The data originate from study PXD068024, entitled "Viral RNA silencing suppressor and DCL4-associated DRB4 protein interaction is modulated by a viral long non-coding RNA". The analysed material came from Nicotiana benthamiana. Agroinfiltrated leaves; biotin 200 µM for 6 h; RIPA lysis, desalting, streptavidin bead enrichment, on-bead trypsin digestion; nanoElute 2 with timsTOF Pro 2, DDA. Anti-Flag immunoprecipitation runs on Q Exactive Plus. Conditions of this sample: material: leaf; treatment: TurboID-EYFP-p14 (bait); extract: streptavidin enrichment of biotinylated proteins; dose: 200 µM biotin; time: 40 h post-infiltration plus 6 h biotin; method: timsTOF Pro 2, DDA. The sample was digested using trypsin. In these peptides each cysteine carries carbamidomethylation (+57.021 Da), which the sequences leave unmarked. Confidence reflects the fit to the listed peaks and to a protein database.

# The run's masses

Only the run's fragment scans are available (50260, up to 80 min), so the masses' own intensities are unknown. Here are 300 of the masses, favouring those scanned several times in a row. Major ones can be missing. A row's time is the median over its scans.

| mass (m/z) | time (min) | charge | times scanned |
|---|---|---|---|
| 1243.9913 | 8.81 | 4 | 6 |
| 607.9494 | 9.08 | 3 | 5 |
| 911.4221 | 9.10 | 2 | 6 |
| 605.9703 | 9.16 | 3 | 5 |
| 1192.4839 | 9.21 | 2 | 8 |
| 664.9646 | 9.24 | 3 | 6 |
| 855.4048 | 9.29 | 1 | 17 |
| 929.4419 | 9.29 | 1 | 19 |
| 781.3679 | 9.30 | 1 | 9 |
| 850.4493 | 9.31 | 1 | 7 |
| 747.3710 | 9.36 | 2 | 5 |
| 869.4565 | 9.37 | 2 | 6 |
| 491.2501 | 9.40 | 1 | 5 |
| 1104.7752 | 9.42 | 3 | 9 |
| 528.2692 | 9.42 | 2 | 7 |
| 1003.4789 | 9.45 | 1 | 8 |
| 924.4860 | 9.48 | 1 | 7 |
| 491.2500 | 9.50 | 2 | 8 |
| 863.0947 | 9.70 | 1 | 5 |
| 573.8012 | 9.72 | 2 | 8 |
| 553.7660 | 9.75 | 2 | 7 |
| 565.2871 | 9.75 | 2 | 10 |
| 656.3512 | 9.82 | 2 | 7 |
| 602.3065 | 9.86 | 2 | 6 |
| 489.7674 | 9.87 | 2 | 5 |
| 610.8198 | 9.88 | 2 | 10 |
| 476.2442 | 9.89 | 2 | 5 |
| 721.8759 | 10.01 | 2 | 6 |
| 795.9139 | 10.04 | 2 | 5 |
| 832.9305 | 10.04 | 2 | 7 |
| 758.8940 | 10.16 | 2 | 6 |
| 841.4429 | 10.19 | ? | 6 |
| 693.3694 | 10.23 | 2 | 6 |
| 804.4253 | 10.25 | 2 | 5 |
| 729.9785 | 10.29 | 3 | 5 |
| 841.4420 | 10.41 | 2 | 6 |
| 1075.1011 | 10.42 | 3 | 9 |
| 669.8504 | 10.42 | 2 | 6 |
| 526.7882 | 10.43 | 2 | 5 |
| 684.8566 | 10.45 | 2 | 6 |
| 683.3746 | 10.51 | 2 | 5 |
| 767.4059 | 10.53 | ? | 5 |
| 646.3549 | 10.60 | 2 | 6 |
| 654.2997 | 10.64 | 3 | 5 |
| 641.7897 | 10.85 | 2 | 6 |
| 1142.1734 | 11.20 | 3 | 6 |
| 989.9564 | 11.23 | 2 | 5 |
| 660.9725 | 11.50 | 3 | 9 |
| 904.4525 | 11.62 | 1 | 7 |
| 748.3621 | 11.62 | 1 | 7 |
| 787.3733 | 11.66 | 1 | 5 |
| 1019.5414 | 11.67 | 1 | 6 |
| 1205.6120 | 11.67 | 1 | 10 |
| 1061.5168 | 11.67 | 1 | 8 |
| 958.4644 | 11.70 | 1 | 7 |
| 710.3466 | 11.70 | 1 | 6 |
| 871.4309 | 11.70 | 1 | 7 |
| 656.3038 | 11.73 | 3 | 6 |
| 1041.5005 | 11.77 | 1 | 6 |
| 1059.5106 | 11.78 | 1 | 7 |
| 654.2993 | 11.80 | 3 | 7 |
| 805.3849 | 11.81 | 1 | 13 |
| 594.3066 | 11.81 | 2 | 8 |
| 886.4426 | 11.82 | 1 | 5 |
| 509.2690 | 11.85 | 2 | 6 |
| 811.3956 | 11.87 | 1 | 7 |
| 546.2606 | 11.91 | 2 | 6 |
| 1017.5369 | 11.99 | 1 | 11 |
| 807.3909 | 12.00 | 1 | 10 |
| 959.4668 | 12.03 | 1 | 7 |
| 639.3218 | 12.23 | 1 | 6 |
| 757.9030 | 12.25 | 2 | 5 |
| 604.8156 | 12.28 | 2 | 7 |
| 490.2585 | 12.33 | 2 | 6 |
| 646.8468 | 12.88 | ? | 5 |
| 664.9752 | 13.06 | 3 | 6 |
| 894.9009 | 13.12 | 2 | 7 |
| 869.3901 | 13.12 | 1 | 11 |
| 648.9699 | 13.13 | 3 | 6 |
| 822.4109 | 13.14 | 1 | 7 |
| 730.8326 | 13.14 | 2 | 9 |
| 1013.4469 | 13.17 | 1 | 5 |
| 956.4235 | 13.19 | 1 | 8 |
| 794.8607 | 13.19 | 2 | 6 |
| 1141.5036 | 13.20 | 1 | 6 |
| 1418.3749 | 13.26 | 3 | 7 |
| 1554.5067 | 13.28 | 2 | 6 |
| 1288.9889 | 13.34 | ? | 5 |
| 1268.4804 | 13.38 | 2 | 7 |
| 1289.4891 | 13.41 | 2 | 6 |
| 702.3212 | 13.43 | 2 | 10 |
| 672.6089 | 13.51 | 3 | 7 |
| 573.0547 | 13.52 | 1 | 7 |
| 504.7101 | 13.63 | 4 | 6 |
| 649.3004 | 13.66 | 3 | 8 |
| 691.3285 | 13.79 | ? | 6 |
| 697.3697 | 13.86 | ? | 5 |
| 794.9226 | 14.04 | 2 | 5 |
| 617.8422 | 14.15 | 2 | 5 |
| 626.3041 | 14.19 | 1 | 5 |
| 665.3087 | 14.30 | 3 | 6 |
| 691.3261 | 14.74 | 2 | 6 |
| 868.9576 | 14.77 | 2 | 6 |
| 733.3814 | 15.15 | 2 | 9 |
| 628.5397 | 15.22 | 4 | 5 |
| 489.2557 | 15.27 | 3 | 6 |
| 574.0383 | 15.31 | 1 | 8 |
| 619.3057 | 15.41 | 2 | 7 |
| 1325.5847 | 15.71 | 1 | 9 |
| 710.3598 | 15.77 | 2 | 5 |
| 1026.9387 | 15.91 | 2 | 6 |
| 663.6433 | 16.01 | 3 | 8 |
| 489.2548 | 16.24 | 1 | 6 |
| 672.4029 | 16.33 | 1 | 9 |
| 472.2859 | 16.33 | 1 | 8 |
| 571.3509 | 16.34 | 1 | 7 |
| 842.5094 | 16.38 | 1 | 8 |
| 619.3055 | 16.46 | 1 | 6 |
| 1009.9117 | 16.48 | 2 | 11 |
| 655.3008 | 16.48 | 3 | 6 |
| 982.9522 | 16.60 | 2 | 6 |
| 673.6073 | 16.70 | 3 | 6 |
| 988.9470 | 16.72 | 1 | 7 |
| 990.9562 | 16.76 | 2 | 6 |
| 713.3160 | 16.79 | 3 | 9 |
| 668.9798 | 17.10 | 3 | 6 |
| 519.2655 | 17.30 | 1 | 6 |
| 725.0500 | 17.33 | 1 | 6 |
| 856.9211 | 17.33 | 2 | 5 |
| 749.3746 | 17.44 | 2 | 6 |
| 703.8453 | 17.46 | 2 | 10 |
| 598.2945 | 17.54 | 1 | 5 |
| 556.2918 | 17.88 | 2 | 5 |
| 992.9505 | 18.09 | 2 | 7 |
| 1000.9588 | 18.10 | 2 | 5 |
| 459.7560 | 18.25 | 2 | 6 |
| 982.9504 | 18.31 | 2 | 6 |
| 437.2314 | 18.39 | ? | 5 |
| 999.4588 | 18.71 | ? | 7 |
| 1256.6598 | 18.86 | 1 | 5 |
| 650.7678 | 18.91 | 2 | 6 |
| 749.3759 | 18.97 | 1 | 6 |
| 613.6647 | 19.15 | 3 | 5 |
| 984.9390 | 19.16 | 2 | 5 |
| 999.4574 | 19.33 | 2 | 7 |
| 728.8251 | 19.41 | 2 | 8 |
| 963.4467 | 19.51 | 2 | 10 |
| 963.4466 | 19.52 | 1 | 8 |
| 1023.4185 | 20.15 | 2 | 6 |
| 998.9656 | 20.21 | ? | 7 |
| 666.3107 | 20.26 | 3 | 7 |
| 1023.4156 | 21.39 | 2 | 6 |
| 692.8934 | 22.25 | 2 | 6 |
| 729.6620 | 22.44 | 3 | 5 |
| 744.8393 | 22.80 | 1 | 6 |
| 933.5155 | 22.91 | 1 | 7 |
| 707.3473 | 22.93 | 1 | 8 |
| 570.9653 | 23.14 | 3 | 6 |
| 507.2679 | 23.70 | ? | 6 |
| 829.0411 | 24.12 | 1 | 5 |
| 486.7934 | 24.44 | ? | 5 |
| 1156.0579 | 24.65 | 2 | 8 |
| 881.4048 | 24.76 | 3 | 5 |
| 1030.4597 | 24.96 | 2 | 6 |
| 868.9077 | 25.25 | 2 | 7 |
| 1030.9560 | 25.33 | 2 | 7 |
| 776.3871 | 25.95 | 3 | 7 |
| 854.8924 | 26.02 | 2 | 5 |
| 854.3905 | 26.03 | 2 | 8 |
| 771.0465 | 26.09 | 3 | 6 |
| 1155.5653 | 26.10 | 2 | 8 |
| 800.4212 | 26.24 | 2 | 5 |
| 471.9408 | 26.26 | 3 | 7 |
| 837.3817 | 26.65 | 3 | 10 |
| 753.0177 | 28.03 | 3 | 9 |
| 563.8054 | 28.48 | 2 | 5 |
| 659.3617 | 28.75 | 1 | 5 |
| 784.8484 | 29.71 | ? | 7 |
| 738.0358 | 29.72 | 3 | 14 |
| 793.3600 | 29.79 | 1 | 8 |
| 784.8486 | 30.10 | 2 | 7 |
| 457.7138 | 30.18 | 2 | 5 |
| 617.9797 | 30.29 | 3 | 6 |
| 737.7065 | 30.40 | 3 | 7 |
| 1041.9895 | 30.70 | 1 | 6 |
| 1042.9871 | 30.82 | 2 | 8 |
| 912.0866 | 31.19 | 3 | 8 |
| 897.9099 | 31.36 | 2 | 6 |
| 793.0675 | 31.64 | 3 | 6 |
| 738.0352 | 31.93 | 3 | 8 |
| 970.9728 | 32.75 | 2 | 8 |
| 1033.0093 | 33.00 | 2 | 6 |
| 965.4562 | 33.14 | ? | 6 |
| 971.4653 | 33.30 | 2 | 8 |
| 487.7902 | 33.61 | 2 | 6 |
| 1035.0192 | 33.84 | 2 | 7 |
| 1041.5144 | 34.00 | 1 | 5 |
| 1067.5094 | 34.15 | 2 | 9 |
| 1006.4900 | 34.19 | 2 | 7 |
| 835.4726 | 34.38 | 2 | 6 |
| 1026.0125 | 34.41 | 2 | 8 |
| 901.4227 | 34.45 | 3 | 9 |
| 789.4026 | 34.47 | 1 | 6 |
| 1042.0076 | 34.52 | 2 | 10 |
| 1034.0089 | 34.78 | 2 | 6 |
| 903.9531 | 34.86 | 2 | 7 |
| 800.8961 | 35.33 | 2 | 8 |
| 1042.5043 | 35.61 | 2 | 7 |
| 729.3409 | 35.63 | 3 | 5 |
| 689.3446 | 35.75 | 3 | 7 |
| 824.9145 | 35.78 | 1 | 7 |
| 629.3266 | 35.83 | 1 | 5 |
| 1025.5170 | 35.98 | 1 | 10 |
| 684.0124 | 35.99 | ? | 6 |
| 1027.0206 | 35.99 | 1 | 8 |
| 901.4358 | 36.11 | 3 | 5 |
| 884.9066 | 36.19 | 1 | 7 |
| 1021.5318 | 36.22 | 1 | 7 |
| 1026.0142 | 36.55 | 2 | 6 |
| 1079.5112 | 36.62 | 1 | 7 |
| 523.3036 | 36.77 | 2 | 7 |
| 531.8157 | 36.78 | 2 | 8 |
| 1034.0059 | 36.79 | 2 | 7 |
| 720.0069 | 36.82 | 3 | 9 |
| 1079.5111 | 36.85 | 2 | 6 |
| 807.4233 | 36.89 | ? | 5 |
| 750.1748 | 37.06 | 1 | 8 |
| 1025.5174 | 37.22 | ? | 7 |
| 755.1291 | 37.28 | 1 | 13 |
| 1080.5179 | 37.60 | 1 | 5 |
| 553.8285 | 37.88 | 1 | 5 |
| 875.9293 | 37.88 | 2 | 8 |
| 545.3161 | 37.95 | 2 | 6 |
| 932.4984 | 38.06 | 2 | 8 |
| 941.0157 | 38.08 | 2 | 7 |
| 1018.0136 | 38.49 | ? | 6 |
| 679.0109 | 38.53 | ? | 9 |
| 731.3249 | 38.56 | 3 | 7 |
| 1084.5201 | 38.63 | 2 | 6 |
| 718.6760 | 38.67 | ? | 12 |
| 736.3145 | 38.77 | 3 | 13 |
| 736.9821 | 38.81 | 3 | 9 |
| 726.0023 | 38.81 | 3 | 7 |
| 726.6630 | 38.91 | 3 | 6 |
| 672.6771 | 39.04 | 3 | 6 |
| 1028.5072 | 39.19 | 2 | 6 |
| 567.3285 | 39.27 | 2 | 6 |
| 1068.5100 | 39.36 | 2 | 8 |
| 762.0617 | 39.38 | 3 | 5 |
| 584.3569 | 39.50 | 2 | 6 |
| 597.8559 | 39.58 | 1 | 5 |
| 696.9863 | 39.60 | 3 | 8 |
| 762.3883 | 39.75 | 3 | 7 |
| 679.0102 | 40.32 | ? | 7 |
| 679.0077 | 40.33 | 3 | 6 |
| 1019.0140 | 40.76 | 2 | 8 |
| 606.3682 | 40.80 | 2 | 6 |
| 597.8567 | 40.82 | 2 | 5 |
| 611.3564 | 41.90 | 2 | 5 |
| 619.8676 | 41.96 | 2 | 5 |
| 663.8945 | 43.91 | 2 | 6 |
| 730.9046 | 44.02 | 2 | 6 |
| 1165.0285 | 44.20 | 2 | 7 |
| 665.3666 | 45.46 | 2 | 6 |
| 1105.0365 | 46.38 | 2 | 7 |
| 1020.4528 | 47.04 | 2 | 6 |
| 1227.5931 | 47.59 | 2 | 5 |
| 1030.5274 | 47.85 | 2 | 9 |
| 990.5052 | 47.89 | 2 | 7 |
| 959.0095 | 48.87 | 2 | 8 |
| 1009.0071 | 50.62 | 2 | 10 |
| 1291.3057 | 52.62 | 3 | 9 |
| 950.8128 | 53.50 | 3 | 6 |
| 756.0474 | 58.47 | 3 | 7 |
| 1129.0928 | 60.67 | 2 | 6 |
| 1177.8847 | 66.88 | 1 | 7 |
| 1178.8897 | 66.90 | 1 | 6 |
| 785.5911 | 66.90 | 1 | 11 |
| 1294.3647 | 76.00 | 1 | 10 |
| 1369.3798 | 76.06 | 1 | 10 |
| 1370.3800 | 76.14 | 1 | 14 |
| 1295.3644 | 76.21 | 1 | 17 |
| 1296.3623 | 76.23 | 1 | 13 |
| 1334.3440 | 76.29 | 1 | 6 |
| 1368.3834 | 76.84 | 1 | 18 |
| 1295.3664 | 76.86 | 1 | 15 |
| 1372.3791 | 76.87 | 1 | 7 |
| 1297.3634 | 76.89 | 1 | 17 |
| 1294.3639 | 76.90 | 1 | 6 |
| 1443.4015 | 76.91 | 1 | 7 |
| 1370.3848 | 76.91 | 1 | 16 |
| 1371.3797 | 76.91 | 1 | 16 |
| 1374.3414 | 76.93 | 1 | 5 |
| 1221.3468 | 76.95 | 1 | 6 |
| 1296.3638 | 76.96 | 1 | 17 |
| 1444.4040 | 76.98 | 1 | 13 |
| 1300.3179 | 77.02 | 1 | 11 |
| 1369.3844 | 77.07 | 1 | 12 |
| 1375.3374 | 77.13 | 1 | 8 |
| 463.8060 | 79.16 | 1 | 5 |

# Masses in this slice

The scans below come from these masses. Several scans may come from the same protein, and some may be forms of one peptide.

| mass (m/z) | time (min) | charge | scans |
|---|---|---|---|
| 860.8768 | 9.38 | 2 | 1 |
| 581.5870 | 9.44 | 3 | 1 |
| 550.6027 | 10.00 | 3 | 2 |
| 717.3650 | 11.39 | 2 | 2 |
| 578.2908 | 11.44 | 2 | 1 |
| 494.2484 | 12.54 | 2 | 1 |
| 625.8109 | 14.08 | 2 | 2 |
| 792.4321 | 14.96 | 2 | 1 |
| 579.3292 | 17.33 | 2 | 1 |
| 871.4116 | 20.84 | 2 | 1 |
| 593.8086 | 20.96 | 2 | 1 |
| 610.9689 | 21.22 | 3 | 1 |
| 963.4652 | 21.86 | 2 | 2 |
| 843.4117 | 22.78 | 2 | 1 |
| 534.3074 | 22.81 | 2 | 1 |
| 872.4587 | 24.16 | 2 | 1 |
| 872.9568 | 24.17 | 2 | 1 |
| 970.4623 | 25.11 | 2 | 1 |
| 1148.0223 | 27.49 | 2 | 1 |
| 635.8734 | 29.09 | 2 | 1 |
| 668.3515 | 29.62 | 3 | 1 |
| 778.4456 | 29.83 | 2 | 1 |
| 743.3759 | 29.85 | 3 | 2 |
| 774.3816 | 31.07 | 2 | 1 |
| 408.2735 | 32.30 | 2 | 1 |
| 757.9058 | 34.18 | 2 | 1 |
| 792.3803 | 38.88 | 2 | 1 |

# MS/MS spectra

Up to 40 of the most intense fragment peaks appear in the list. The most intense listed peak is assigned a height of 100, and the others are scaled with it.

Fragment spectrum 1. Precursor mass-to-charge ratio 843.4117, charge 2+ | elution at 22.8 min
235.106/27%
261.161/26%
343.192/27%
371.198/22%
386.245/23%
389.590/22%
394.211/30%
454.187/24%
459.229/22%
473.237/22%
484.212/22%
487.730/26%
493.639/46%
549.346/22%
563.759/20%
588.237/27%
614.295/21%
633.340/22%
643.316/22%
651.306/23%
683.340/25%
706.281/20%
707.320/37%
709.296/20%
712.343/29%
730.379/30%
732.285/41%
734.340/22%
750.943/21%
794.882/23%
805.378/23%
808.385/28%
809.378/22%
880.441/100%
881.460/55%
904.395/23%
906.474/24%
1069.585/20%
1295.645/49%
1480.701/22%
Top hit: VYQGQMVGPTTFETK 0.90
From: Thiosulfate/3-mercaptopyruvate sulfurtransferase 1, mitochondrial isoform X1 (LOC107811870, A0AC58TKE6, Nicotiana tabacum)
Annotation: b6 at 707.320; y13^2 at 712.343; y8 at 880.441; y12 at 1295.645

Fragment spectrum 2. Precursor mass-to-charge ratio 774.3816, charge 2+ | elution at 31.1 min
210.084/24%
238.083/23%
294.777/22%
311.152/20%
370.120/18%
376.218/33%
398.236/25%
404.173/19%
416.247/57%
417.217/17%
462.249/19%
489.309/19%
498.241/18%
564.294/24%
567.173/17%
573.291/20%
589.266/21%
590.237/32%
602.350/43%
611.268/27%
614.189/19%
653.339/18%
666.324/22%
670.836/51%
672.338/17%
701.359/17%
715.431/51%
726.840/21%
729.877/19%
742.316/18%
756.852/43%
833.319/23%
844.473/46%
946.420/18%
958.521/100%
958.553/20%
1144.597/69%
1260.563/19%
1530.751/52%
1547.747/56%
Top hit: GNTMWNELSVPTAK 0.90
From: Aconitate hydratase (LOC107759563, A0A1S3WZQ8, Nicotiana tabacum)
Annotation: y4-H2O at 398.236; y4 at 416.247; y10-NH3^2 at 564.294; b5 at 590.237; y6 at 602.350; y7 at 715.431; b7 at 833.319; y8 at 844.473; y9 at 958.521; y10 at 1144.597; parent at 1547.747

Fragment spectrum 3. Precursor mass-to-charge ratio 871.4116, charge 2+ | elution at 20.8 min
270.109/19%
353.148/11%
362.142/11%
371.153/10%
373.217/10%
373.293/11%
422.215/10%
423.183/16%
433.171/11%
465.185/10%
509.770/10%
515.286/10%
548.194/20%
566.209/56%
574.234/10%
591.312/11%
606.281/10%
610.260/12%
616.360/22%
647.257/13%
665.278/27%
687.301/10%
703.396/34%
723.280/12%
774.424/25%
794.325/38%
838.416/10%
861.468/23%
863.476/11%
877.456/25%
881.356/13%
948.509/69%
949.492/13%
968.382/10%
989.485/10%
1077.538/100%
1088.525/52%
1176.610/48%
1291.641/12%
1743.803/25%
Top hit: ASEYDVESSASGDAILK 0.99
From: Thiosulfate/3-mercaptopyruvate sulfurtransferase 1, mitochondrial isoform X1 (LOC107811870, A0AC58TKE6, Nicotiana tabacum)
Annotation: b3-H2O at 270.109; b4-H2O at 433.171; b5-H2O at 548.194; b5 at 566.209; y6 at 616.360; b6-H2O at 647.257; b6 at 665.278; y7 at 703.396; y8 at 774.424; b7 at 794.325; y9 at 861.468; b8 at 881.356; y10 at 948.509; b9 at 968.382; y11 at 1077.538; y12 at 1176.610; y13 at 1291.641

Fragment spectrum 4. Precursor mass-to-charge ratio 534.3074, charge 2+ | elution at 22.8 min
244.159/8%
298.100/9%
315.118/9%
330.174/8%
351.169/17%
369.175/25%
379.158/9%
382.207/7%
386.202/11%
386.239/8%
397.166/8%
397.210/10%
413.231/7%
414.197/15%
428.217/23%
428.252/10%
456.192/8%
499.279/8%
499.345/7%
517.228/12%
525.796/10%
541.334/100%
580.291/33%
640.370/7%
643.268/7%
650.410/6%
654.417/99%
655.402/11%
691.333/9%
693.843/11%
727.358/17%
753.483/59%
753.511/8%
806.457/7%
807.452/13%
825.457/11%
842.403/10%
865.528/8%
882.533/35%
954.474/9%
Top hit: ANEVLPSIPK 0.90
From: Coatomer subunit beta' (LOC104240870, A0A1U7XWS9, Nicotiana sylvestris)
Annotation: b3-NH3 at 298.100; a4 at 386.202; b4-NH3 at 397.166; b4 at 414.197; parent-NH3^2 at 525.796; y5 at 541.334; y6 at 654.417; y7 at 753.483; y8 at 882.533

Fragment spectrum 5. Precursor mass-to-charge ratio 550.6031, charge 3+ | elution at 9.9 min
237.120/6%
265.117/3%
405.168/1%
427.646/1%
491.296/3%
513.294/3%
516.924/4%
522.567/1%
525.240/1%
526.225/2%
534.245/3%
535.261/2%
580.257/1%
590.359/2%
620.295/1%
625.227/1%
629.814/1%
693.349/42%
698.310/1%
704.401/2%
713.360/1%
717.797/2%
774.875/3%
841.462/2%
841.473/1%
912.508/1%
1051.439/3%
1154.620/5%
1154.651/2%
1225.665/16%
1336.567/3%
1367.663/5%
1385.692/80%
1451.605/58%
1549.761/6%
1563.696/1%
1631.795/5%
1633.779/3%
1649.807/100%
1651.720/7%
Top hit: TYCAEIAHNVSTRK 0.99
From: 60S ribosomal protein L32-1-like (LOC104222756, A0A1U7W147, Nicotiana sylvestris)
Annotation: a2 at 237.120; b2 at 265.117; y4 at 491.296; y9^2 at 513.294; y13^3 at 516.924; b10^2 at 580.257; y5 at 590.359; b5 at 625.227; y12^2 at 693.349; y6 at 704.401; y13^2 at 774.875; y7 at 841.462; y8 at 912.508; y10 at 1154.620; y11 at 1225.665; y12 at 1385.692; parent at 1649.807

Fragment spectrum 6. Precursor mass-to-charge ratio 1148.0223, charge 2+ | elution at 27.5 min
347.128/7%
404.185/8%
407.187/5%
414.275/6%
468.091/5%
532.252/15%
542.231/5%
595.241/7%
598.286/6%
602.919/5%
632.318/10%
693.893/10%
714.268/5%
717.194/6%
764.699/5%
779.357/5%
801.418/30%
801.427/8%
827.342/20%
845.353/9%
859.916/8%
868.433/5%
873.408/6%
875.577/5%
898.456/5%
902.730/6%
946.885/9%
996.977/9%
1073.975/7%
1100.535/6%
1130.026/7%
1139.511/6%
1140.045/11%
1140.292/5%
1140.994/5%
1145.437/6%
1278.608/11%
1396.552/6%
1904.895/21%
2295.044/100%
Top hit: ESSSPEDLGNYTDVGLVQDNR 0.90
From: Uncharacterized protein LOC104210585 isoform X1 (LOC104210585, A0A1U7UYJ9, Nicotiana sylvestris)
Annotation: y3 at 404.185; y4 at 532.252; b7-H2O at 714.268; y7 at 801.418; b8-H2O at 827.342; b8 at 845.353; parent-NH3^2 at 1139.511; y17 at 1904.895; parent at 2295.044

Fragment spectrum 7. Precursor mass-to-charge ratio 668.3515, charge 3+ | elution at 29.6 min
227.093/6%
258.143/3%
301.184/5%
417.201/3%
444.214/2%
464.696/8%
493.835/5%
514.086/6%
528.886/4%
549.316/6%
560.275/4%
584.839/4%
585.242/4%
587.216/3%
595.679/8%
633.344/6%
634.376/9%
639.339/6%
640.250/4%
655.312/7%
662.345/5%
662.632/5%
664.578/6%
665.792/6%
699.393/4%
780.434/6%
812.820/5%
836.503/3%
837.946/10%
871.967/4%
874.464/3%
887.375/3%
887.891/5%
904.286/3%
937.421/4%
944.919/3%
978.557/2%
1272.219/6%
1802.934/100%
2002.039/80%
Top hit: SIGADYEVADGERLPLAVK 0.90
From: a variant or close relative of Coatomer subunit beta' (LOC104240870, A0A1U7XWS9, Nicotiana sylvestris)
Annotation: b3 at 258.143; b5 at 444.214; y10^2 at 549.316; y11^2 at 584.839; y12^2 at 634.376; parent-H2O^3 at 662.345; y14^2 at 780.434; y15^2 at 837.946; y17 at 1802.934

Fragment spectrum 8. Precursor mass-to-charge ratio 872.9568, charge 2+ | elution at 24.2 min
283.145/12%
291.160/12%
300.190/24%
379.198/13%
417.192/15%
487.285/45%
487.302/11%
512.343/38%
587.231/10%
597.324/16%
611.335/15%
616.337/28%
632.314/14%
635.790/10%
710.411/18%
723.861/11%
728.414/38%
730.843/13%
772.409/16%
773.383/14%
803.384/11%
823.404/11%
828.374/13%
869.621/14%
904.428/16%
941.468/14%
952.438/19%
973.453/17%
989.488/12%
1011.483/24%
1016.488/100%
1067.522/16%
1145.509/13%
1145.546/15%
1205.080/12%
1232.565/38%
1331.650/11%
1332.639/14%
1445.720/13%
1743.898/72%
Top hit: LSVLVSEPSTDEPVGSK isolated at M+1 0.99
From: Uncharacterized protein LOC104210585 isoform X1 (LOC104210585, A0A1U7UYJ9, Nicotiana sylvestris)
Annotation: b3 at 300.190; y5 at 487.285; b5 at 512.343; y6 at 616.337; b7-H2O at 710.411; b7 at 728.414; y15^2 at 772.409; y10 at 1016.488; y11 at 1145.546; y12 at 1232.565; y13 at 1331.650; parent at 1743.898

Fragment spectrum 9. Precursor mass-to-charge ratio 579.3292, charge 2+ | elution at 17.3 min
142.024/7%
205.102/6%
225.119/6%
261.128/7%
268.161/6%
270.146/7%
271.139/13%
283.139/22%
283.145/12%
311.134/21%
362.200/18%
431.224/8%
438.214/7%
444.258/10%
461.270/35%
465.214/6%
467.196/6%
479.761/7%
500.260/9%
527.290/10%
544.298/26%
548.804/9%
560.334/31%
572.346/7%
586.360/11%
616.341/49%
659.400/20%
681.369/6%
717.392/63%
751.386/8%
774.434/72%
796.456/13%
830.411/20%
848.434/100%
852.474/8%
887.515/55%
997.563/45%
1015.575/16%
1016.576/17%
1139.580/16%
Top hit: AAQLDVVVTNK 0.99
From: 60S ribosomal protein L32-1-like (LOC104222756, A0A1U7W147, Nicotiana sylvestris)
Annotation: b3 at 271.139; y3 at 362.200; y8^2 at 444.258; y4 at 461.270; y5 at 560.334; y6 at 659.400; y7 at 774.434; b8 at 796.456; y8 at 887.515; y9-H2O at 997.563; y9 at 1015.575; y9 M+1 at 1016.576

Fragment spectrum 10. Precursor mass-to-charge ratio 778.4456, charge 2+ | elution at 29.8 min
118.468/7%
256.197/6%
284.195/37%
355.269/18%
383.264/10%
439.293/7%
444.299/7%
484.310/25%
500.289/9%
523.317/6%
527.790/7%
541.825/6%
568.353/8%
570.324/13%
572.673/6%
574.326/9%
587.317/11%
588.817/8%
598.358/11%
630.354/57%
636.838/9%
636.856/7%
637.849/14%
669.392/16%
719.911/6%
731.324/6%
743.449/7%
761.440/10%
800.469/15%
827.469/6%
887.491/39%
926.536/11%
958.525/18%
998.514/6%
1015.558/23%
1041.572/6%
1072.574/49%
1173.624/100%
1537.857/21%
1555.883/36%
Top hit: VALVTGGASGIGEGIVR 0.99
From: Xanthoxin dehydrogenase-like (LOC104235616, A0A1U7XDI9, Nicotiana sylvestris)
Annotation: a3 at 256.197; b3 at 284.195; a4 at 355.269; b4 at 383.264; y4 at 444.299; b5 at 484.310; b6-H2O at 523.317; y12-H2O^2 at 527.790; y13^2 at 587.317; b7 at 598.358; y6 at 630.354; y14^2 at 636.856; b8 at 669.392; y16-H2O^2 at 719.911; y7 at 743.449; y8 at 800.469; y9 at 887.491; b11 at 926.536; y10 at 958.525; y11-NH3 at 998.514; y11 at 1015.558; y12 at 1072.574; y13 at 1173.624; parent at 1555.883

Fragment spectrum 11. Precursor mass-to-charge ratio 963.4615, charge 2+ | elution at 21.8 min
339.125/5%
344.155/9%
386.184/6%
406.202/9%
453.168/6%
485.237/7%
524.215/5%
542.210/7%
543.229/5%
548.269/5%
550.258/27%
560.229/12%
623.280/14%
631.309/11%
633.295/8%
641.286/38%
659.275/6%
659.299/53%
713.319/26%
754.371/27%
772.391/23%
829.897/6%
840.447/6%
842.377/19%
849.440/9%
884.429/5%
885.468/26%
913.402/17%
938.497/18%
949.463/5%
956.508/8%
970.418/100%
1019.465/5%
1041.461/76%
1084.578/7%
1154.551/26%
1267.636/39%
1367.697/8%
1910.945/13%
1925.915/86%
Top hit: SAGQDTVILAGAEYGSGSSR 0.99
From: Aconitate hydratase (LOC107759563, A0A1S3WZQ8, Nicotiana tabacum)
Annotation: b4 at 344.155; y4 at 406.202; b6-H2O at 542.210; y6 at 550.258; b6 at 560.229; a7 at 631.309; b7-H2O at 641.286; b7 at 659.299; y7 at 713.319; b8-H2O at 754.371; b8 at 772.391; y8 at 842.377; y18^2 at 884.429; b9 at 885.468; y9 at 913.402; b10-H2O at 938.497; b10 at 956.508; y10 at 970.418; y11 at 1041.461; b12 at 1084.578; y12 at 1154.551; y13 at 1267.636; parent at 1925.915

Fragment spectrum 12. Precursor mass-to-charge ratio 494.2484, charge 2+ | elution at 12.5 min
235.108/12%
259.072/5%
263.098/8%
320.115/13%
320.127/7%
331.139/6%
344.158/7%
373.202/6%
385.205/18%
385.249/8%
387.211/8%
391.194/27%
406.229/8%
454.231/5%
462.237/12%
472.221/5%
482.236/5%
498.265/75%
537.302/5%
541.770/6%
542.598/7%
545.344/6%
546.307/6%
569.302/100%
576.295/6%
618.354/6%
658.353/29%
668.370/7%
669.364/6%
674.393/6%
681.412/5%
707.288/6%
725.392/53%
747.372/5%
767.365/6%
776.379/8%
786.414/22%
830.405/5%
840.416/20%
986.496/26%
Top hit: FDGVAPEPR 0.99
From: Thiosulfate/3-mercaptopyruvate sulfurtransferase 1, mitochondrial isoform X1 (LOC107811870, A0AC58TKE6, Nicotiana tabacum)
Annotation: a2 at 235.108; b5-H2O at 472.221; y4 at 498.265; y5 at 569.302; y6 at 668.370; y7 at 725.392; y8 at 840.416

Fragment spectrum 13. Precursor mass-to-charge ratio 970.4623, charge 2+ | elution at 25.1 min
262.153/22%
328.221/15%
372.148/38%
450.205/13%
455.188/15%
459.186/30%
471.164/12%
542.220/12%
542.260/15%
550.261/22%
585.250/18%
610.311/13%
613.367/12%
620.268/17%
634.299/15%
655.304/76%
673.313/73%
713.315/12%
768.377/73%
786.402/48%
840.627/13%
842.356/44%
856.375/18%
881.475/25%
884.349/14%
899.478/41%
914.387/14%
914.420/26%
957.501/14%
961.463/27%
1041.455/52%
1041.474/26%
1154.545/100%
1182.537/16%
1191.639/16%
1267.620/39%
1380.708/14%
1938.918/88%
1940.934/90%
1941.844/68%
Top hit: SAGQDTIILAGAEYGSGSSR 0.90
From: a variant or close relative of Aconitate hydratase (LOC107759563, A0A1S3WZQ8, Nicotiana tabacum)
Annotation: y2 at 262.153; int TII at 328.221; int AGQD at 372.148; b5 at 459.186; b6-H2O at 542.220; y6 at 550.261; b7-H2O at 655.304; b7 at 673.313; y7 at 713.315; b8-H2O at 768.377; b8 at 786.402; y8 at 842.356; b9-H2O at 881.475; b9 at 899.478; parent-H2O^2 at 961.463; y11 at 1041.455; y12 at 1154.545; y13 at 1267.620; y14 at 1380.708

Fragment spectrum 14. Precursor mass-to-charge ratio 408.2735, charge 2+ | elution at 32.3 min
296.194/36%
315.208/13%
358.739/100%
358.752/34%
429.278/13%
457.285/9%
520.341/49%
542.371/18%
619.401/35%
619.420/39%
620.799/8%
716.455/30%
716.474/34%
Top hit: VPVIFLK 0.90
From: 5'-methylthioadenosine/S-adenosylhomocysteine nucleosidase 2 (LOC104245452, A0A1U7Y5G0, Nicotiana sylvestris)
Annotation: b3 at 296.194; y6^2 at 358.739; y4 at 520.341; y5 at 619.420; y6 at 716.474

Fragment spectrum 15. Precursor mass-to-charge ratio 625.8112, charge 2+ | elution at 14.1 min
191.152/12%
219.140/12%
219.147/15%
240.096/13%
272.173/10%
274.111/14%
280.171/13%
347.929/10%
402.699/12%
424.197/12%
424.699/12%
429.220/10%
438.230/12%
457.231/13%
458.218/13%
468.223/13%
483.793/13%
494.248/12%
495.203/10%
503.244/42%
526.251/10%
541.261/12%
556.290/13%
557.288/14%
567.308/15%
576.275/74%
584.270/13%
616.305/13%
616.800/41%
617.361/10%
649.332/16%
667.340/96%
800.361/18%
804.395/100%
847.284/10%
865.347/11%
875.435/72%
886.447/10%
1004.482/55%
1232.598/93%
Top hit: VFEAHTDYIR 0.99
From: Coatomer subunit beta' (LOC104240870, A0A1U7XWS9, Nicotiana sylvestris)
Annotation: a2 at 219.147; y6^2 at 402.699; b4-H2O at 429.220; y7^2 at 438.230; y9^2 at 576.275; parent-H2O^2 at 616.800; y5-H2O at 649.332; y5 at 667.340; b7 at 800.361; y6 at 804.395; y7 at 875.435; y8 at 1004.482

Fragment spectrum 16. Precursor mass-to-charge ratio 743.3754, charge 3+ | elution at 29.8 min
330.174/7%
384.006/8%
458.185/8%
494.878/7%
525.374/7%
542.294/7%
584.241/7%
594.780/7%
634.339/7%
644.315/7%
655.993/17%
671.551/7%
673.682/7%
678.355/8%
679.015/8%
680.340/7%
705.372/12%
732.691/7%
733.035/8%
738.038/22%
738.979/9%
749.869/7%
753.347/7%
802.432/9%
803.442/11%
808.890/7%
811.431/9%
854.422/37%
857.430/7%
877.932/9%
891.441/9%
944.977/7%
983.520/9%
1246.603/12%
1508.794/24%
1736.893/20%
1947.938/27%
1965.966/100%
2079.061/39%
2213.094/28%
Top hit: no reliable match

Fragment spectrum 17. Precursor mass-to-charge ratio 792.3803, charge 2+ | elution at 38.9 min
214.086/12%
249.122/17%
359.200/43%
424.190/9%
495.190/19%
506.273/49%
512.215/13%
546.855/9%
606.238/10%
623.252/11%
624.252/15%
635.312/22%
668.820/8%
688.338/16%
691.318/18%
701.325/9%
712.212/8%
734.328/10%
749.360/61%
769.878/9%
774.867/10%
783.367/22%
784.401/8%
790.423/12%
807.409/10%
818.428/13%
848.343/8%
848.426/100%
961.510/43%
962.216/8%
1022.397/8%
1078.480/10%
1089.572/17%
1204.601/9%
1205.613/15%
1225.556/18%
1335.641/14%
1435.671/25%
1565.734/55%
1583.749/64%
Top hit: FTMDQLVNEFPSR 0.99
From: Nitrate reductase [NADH] 1 (NIA1, P11605, Nicotiana tabacum)
Annotation: b2 at 249.122; y3 at 359.200; b4 at 495.190; y4 at 506.273; b5 at 623.252; y5 at 635.312; y6 at 749.360; parent-H2O^2 at 783.367; y7 at 848.426; y8 at 961.510; b9 at 1078.480; y9 at 1089.572; y10 at 1204.601; b10 at 1225.556; y11 at 1335.641; parent at 1583.749

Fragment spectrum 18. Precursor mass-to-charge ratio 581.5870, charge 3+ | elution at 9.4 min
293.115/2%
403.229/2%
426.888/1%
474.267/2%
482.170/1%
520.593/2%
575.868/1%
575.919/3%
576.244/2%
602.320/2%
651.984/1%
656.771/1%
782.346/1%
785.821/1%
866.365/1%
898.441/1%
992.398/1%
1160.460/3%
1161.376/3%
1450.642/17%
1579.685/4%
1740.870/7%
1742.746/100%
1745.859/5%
Top hit: not identified

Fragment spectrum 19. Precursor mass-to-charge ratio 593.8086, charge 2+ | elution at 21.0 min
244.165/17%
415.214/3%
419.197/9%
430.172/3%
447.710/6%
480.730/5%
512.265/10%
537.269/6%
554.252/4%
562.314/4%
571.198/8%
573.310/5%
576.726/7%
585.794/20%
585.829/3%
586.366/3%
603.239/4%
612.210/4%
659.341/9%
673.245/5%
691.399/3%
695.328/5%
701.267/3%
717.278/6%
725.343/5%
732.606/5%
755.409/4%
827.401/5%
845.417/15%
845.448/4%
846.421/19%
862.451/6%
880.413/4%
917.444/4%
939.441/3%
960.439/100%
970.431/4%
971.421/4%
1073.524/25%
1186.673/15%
Top hit: IIDWENTAPK 0.65; or ILDWENTAPK 0.30
The sequence fits with Ile and with Leu.
From: a variant or close relative of Aconitate hydratase (LOC107759563, A0A1S3WZQ8, Nicotiana tabacum)
Annotation (first sequence): y2 at 244.165; int WEN at 430.172; y8^2 at 480.730; y9^2 at 537.269; y6 at 659.341; y7-H2O at 827.401; y7 at 845.417; y8 at 960.439; y9 at 1073.524

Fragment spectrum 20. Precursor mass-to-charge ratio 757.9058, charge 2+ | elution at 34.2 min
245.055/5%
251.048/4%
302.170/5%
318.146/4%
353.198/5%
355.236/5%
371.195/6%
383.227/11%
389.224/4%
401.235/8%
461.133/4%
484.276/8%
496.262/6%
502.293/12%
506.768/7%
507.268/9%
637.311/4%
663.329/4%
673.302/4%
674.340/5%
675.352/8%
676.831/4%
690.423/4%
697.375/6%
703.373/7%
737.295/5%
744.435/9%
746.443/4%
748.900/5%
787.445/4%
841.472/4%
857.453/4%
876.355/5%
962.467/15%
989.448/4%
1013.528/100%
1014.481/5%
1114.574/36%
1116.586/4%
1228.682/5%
Top hit: SISITPEIGDDIVR 0.90
From: non-specific serine/threonine protein kinase (LOC104218388, A0A1U7VYT6, Nicotiana sylvestris)
Annotation: int SIT at 302.170; b4-H2O at 383.227; b4 at 401.235; b5-H2O at 484.276; b5 at 502.293; y9^2 at 507.268; y6 at 674.340; parent-H2O^2 at 748.900; y7 at 787.445; b8 at 841.472; b10 at 1013.528; y10 at 1114.574

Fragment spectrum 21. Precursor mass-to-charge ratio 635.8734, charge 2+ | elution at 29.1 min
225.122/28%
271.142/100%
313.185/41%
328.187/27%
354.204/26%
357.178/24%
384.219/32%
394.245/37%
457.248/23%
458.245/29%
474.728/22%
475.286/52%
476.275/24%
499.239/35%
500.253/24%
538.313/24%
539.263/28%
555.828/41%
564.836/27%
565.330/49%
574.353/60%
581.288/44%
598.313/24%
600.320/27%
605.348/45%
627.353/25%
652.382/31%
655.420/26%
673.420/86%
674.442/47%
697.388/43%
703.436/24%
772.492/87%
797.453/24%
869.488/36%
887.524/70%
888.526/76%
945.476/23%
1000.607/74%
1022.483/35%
Compared with scan 9, the neutral mass is about 113.09 Da heavier. The peaks in common include scan 9's b3. Moved by the same mass: that scan's y3 to 475.286 (y4 here), y4 to 574.353 (y5 here), y5 to 673.420 (y6 here), y6 to 772.492 (y7 here), y7 to 887.524 (y8 here).
Top hit: AAQLDVVVTNKL 0.99
From: 60S ribosomal protein L32-1-like (LOC104222756, A0A1U7W147, Nicotiana sylvestris)
Annotation: b3 at 271.142; int AQL at 313.185; int LDV at 328.187; int QLD at 357.178; b4 at 384.219; y4 at 475.286; y10-H2O^2 at 555.828; y10^2 at 564.836; y5 at 574.353; b6-NH3 at 581.288; b6 at 598.313; parent-NH3^2 at 627.353; y6-H2O at 655.420; y6 at 673.420; b7 at 697.388; y7 at 772.492; y8 at 887.524; y8 M+1 at 888.526; y9 at 1000.607

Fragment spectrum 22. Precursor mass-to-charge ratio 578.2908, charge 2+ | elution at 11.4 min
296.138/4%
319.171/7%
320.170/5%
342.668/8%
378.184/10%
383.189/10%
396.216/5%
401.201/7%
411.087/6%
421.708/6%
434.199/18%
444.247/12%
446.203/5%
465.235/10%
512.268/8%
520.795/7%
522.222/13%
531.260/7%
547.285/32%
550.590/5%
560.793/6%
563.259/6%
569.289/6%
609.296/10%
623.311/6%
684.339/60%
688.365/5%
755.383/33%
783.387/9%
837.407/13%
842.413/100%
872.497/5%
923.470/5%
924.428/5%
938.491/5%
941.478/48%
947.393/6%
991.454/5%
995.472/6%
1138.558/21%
Top hit: DVVSAHLDSGR 0.99
From: Coatomer subunit beta' (LOC104240870, A0A1U7XWS9, Nicotiana sylvestris)
Annotation: y3 at 319.171; b4-H2O at 383.189; b4 at 401.201; y8^2 at 421.708; y4 at 434.199; y10-NH3^2 at 512.268; y5 at 547.285; parent-H2O^2 at 569.289; b6 at 609.296; y6 at 684.339; y7 at 755.383; b8 at 837.407; y8 at 842.413; y9-H2O at 923.470; b9 at 924.428; y9 at 941.478

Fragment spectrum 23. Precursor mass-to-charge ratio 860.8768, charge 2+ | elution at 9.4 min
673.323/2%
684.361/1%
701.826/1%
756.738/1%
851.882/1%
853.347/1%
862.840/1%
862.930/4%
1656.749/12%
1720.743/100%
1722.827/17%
Top hit: [+42.0106]-M[+15.9949]EETRDEVGPSEQR 0.60; or another sequence or form 0.40
From: non-specific serine/threonine protein kinase (LOC104218388, A0A1U7VYT6, Nicotiana sylvestris), if the peptide is right
Annotation: y6 at 673.323; y12^2 at 701.826; parent-H2O^2 at 851.882; parent at 1720.743

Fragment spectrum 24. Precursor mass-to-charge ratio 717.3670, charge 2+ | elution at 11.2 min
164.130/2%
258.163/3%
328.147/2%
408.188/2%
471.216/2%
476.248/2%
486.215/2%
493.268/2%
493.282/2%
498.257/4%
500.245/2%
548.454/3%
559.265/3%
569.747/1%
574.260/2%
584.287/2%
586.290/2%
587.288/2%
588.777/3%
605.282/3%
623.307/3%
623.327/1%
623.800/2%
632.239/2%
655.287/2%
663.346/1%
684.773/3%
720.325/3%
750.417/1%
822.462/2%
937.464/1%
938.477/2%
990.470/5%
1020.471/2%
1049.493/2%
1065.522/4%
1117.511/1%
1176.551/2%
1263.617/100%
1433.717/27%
Top hit: AVPTEDAKEFAQK 0.90
From: Ras-related protein Rab11C (RAB11C, Q40520, Nicotiana tabacum) (or a close relative)
Annotation: y4-NH3 at 476.248; y4 at 493.282; b5 at 498.257; y11-H2O^2 at 623.307; y11-NH3^2 at 623.800; y6 at 750.417; y9 at 1065.522; y11 at 1263.617

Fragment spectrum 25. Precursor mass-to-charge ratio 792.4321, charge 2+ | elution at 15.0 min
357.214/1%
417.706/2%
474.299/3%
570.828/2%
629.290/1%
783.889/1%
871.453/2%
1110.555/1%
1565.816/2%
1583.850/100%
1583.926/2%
Top hit: NISEIRPGQDVTVR 0.60; or another sequence or form 0.40
From: Aconitate hydratase (LOC107759563, A0A1S3WZQ8, Nicotiana tabacum), if the peptide is right
Annotation: y4 at 474.299; y10^2 at 570.828; y8 at 871.453; b10 at 1110.555; parent at 1583.850

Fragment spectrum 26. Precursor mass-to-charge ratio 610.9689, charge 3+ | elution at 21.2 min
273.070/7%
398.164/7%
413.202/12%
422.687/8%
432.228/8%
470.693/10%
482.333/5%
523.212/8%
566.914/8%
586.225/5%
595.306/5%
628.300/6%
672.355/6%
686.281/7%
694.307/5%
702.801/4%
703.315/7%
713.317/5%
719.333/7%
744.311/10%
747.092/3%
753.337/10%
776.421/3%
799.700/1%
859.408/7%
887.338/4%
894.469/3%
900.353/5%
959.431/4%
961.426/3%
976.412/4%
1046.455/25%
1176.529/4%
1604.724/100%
Top hit: IIVTTQESDSYYHFK 0.90
From: Nitrate reductase [NADH] 1 (NIA1, P11605, Nicotiana tabacum) (or a close relative)
Annotation: y11-NH3^2 at 694.307; y11^2 at 702.801; y12-H2O^2 at 744.311; y12^2 at 753.337; y14^2 at 859.408; y7 at 959.431; y8 at 1046.455; y13 at 1604.724

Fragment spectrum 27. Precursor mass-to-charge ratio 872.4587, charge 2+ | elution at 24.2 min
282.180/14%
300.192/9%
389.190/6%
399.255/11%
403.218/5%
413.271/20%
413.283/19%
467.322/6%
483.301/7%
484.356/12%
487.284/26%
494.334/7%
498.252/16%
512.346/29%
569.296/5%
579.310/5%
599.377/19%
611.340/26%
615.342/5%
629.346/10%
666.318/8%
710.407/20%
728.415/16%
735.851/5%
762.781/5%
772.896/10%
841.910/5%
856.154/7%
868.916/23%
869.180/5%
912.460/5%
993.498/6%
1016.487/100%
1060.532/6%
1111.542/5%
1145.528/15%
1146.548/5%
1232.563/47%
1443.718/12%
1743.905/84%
Top hit: LSVLVSEPSTDEPVGSK 0.90
From: Uncharacterized protein LOC104210585 isoform X1 (LOC104210585, A0A1U7UYJ9, Nicotiana sylvestris)
Annotation: b3-H2O at 282.180; b3 at 300.192; b4 at 413.271; y5 at 487.284; b5-H2O at 494.334; b5 at 512.346; b6 at 599.377; y13^2 at 666.318; b7-H2O at 710.407; b7 at 728.415; y10 at 1016.487; y11 at 1145.528; y12 at 1232.563; parent at 1743.905

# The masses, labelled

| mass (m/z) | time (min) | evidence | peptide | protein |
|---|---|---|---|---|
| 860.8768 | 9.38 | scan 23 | [+42.0106]-M[+15.9949]EETRDEVGPSEQR (uncertain) | non-specific serine/threonine protein kinase (A0A1U7VYT6), if the peptide is right |
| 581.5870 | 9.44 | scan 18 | unknown | - |
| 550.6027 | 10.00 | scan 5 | TYCAEIAHNVSTRK | 60S ribosomal protein L32-1-like (A0A1U7W147) |
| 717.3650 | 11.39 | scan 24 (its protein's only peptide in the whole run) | AVPTEDAKEFAQK | RAB11C (or a close relative) (rests on one peptide) |
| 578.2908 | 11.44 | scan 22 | DVVSAHLDSGR | Coatomer subunit beta' (A0A1U7XWS9) |
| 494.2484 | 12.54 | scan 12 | FDGVAPEPR | Thiosulfate/3-mercaptopyruvate sulfurtransferase 1, mitochondrial isoform X1 (A0AC58TKE6) |
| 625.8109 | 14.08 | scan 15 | VFEAHTDYIR | Coatomer subunit beta' (A0A1U7XWS9) |
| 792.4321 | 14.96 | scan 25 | NISEIRPGQDVTVR (uncertain) | Aconitate hydratase (A0A1S3WZQ8), if the peptide is right |
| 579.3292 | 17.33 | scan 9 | AAQLDVVVTNK | 60S ribosomal protein L32-1-like (A0A1U7W147) |
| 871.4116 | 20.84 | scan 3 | ASEYDVESSASGDAILK | Thiosulfate/3-mercaptopyruvate sulfurtransferase 1, mitochondrial isoform X1 (A0AC58TKE6) |
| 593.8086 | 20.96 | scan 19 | IIDWENTAPK (I or L uncertain) | a variant or close relative of Aconitate hydratase (A0A1S3WZQ8) |
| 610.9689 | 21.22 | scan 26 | IIVTTQESDSYYHFK | NIA1 (or a close relative) |
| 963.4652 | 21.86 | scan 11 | SAGQDTVILAGAEYGSGSSR | Aconitate hydratase (A0A1S3WZQ8) |
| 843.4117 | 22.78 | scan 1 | VYQGQMVGPTTFETK | Thiosulfate/3-mercaptopyruvate sulfurtransferase 1, mitochondrial isoform X1 (A0AC58TKE6) |
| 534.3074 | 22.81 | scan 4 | ANEVLPSIPK | Coatomer subunit beta' (A0A1U7XWS9) |
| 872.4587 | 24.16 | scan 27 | LSVLVSEPSTDEPVGSK | Uncharacterized protein LOC104210585 isoform X1 (A0A1U7UYJ9) |
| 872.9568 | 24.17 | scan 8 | LSVLVSEPSTDEPVGSK isolated at M+1 | Uncharacterized protein LOC104210585 isoform X1 (A0A1U7UYJ9) |
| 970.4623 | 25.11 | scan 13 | SAGQDTIILAGAEYGSGSSR | a variant or close relative of Aconitate hydratase (A0A1S3WZQ8) |
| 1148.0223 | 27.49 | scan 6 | ESSSPEDLGNYTDVGLVQDNR | Uncharacterized protein LOC104210585 isoform X1 (A0A1U7UYJ9) |
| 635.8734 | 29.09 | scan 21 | AAQLDVVVTNKL | 60S ribosomal protein L32-1-like (A0A1U7W147) |
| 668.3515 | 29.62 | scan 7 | SIGADYEVADGERLPLAVK | a variant or close relative of Coatomer subunit beta' (A0A1U7XWS9) |
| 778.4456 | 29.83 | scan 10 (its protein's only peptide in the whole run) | VALVTGGASGIGEGIVR | Xanthoxin dehydrogenase-like (A0A1U7XDI9) (rests on one peptide) |
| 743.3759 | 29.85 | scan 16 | unknown | - |
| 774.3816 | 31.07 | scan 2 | GNTMWNELSVPTAK | Aconitate hydratase (A0A1S3WZQ8) |
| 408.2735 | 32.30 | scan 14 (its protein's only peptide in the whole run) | VPVIFLK | 5'-methylthioadenosine/S-adenosylhomocysteine nucleosidase 2 (A0A1U7Y5G0) (rests on one peptide) |
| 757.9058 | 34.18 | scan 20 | SISITPEIGDDIVR | non-specific serine/threonine protein kinase (A0A1U7VYT6) |
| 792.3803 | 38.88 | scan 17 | FTMDQLVNEFPSR | NIA1 |

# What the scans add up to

- Scans 1, 3 and 12: 3 peptides of Thiosulfate/3-mercaptopyruvate sulfurtransferase 1, mitochondrial isoform X1 (LOC107811870, A0AC58TKE6, Nicotiana tabacum). These scans cover residues 203-219, 230-244 and 276-284 of its 377 residues.
- Scans 2, 11, 13 and 19: 4 peptides of Aconitate hydratase (LOC107759563, A0A1S3WZQ8, Nicotiana tabacum) or of its close relatives. Scan 25 may belong here too.
- Scans 4, 7, 15 and 22: 4 peptides of Coatomer subunit beta' (LOC104240870, A0A1U7XWS9, Nicotiana sylvestris) or of its close relatives.
- Scans 5, 9 and 21: 3 peptides of 60S ribosomal protein L32-1-like (LOC104222756, A0A1U7W147, Nicotiana sylvestris). These scans cover residues 92-105 and 113-124 of its 133 residues.
- Scans 6, 8 and 27: 2 peptides of Uncharacterized protein LOC104210585 isoform X1 (LOC104210585, A0A1U7UYJ9, Nicotiana sylvestris). These scans cover residues 455-471 and 503-523 of its 834 residues.
- Scans 17 and 26: 2 peptides of Nitrate reductase [NADH] 1 (NIA1, P11605, Nicotiana tabacum). These scans cover residues 163-175 and 306-320 of its 904 residues. 1 of the peptides could also come from a close relative.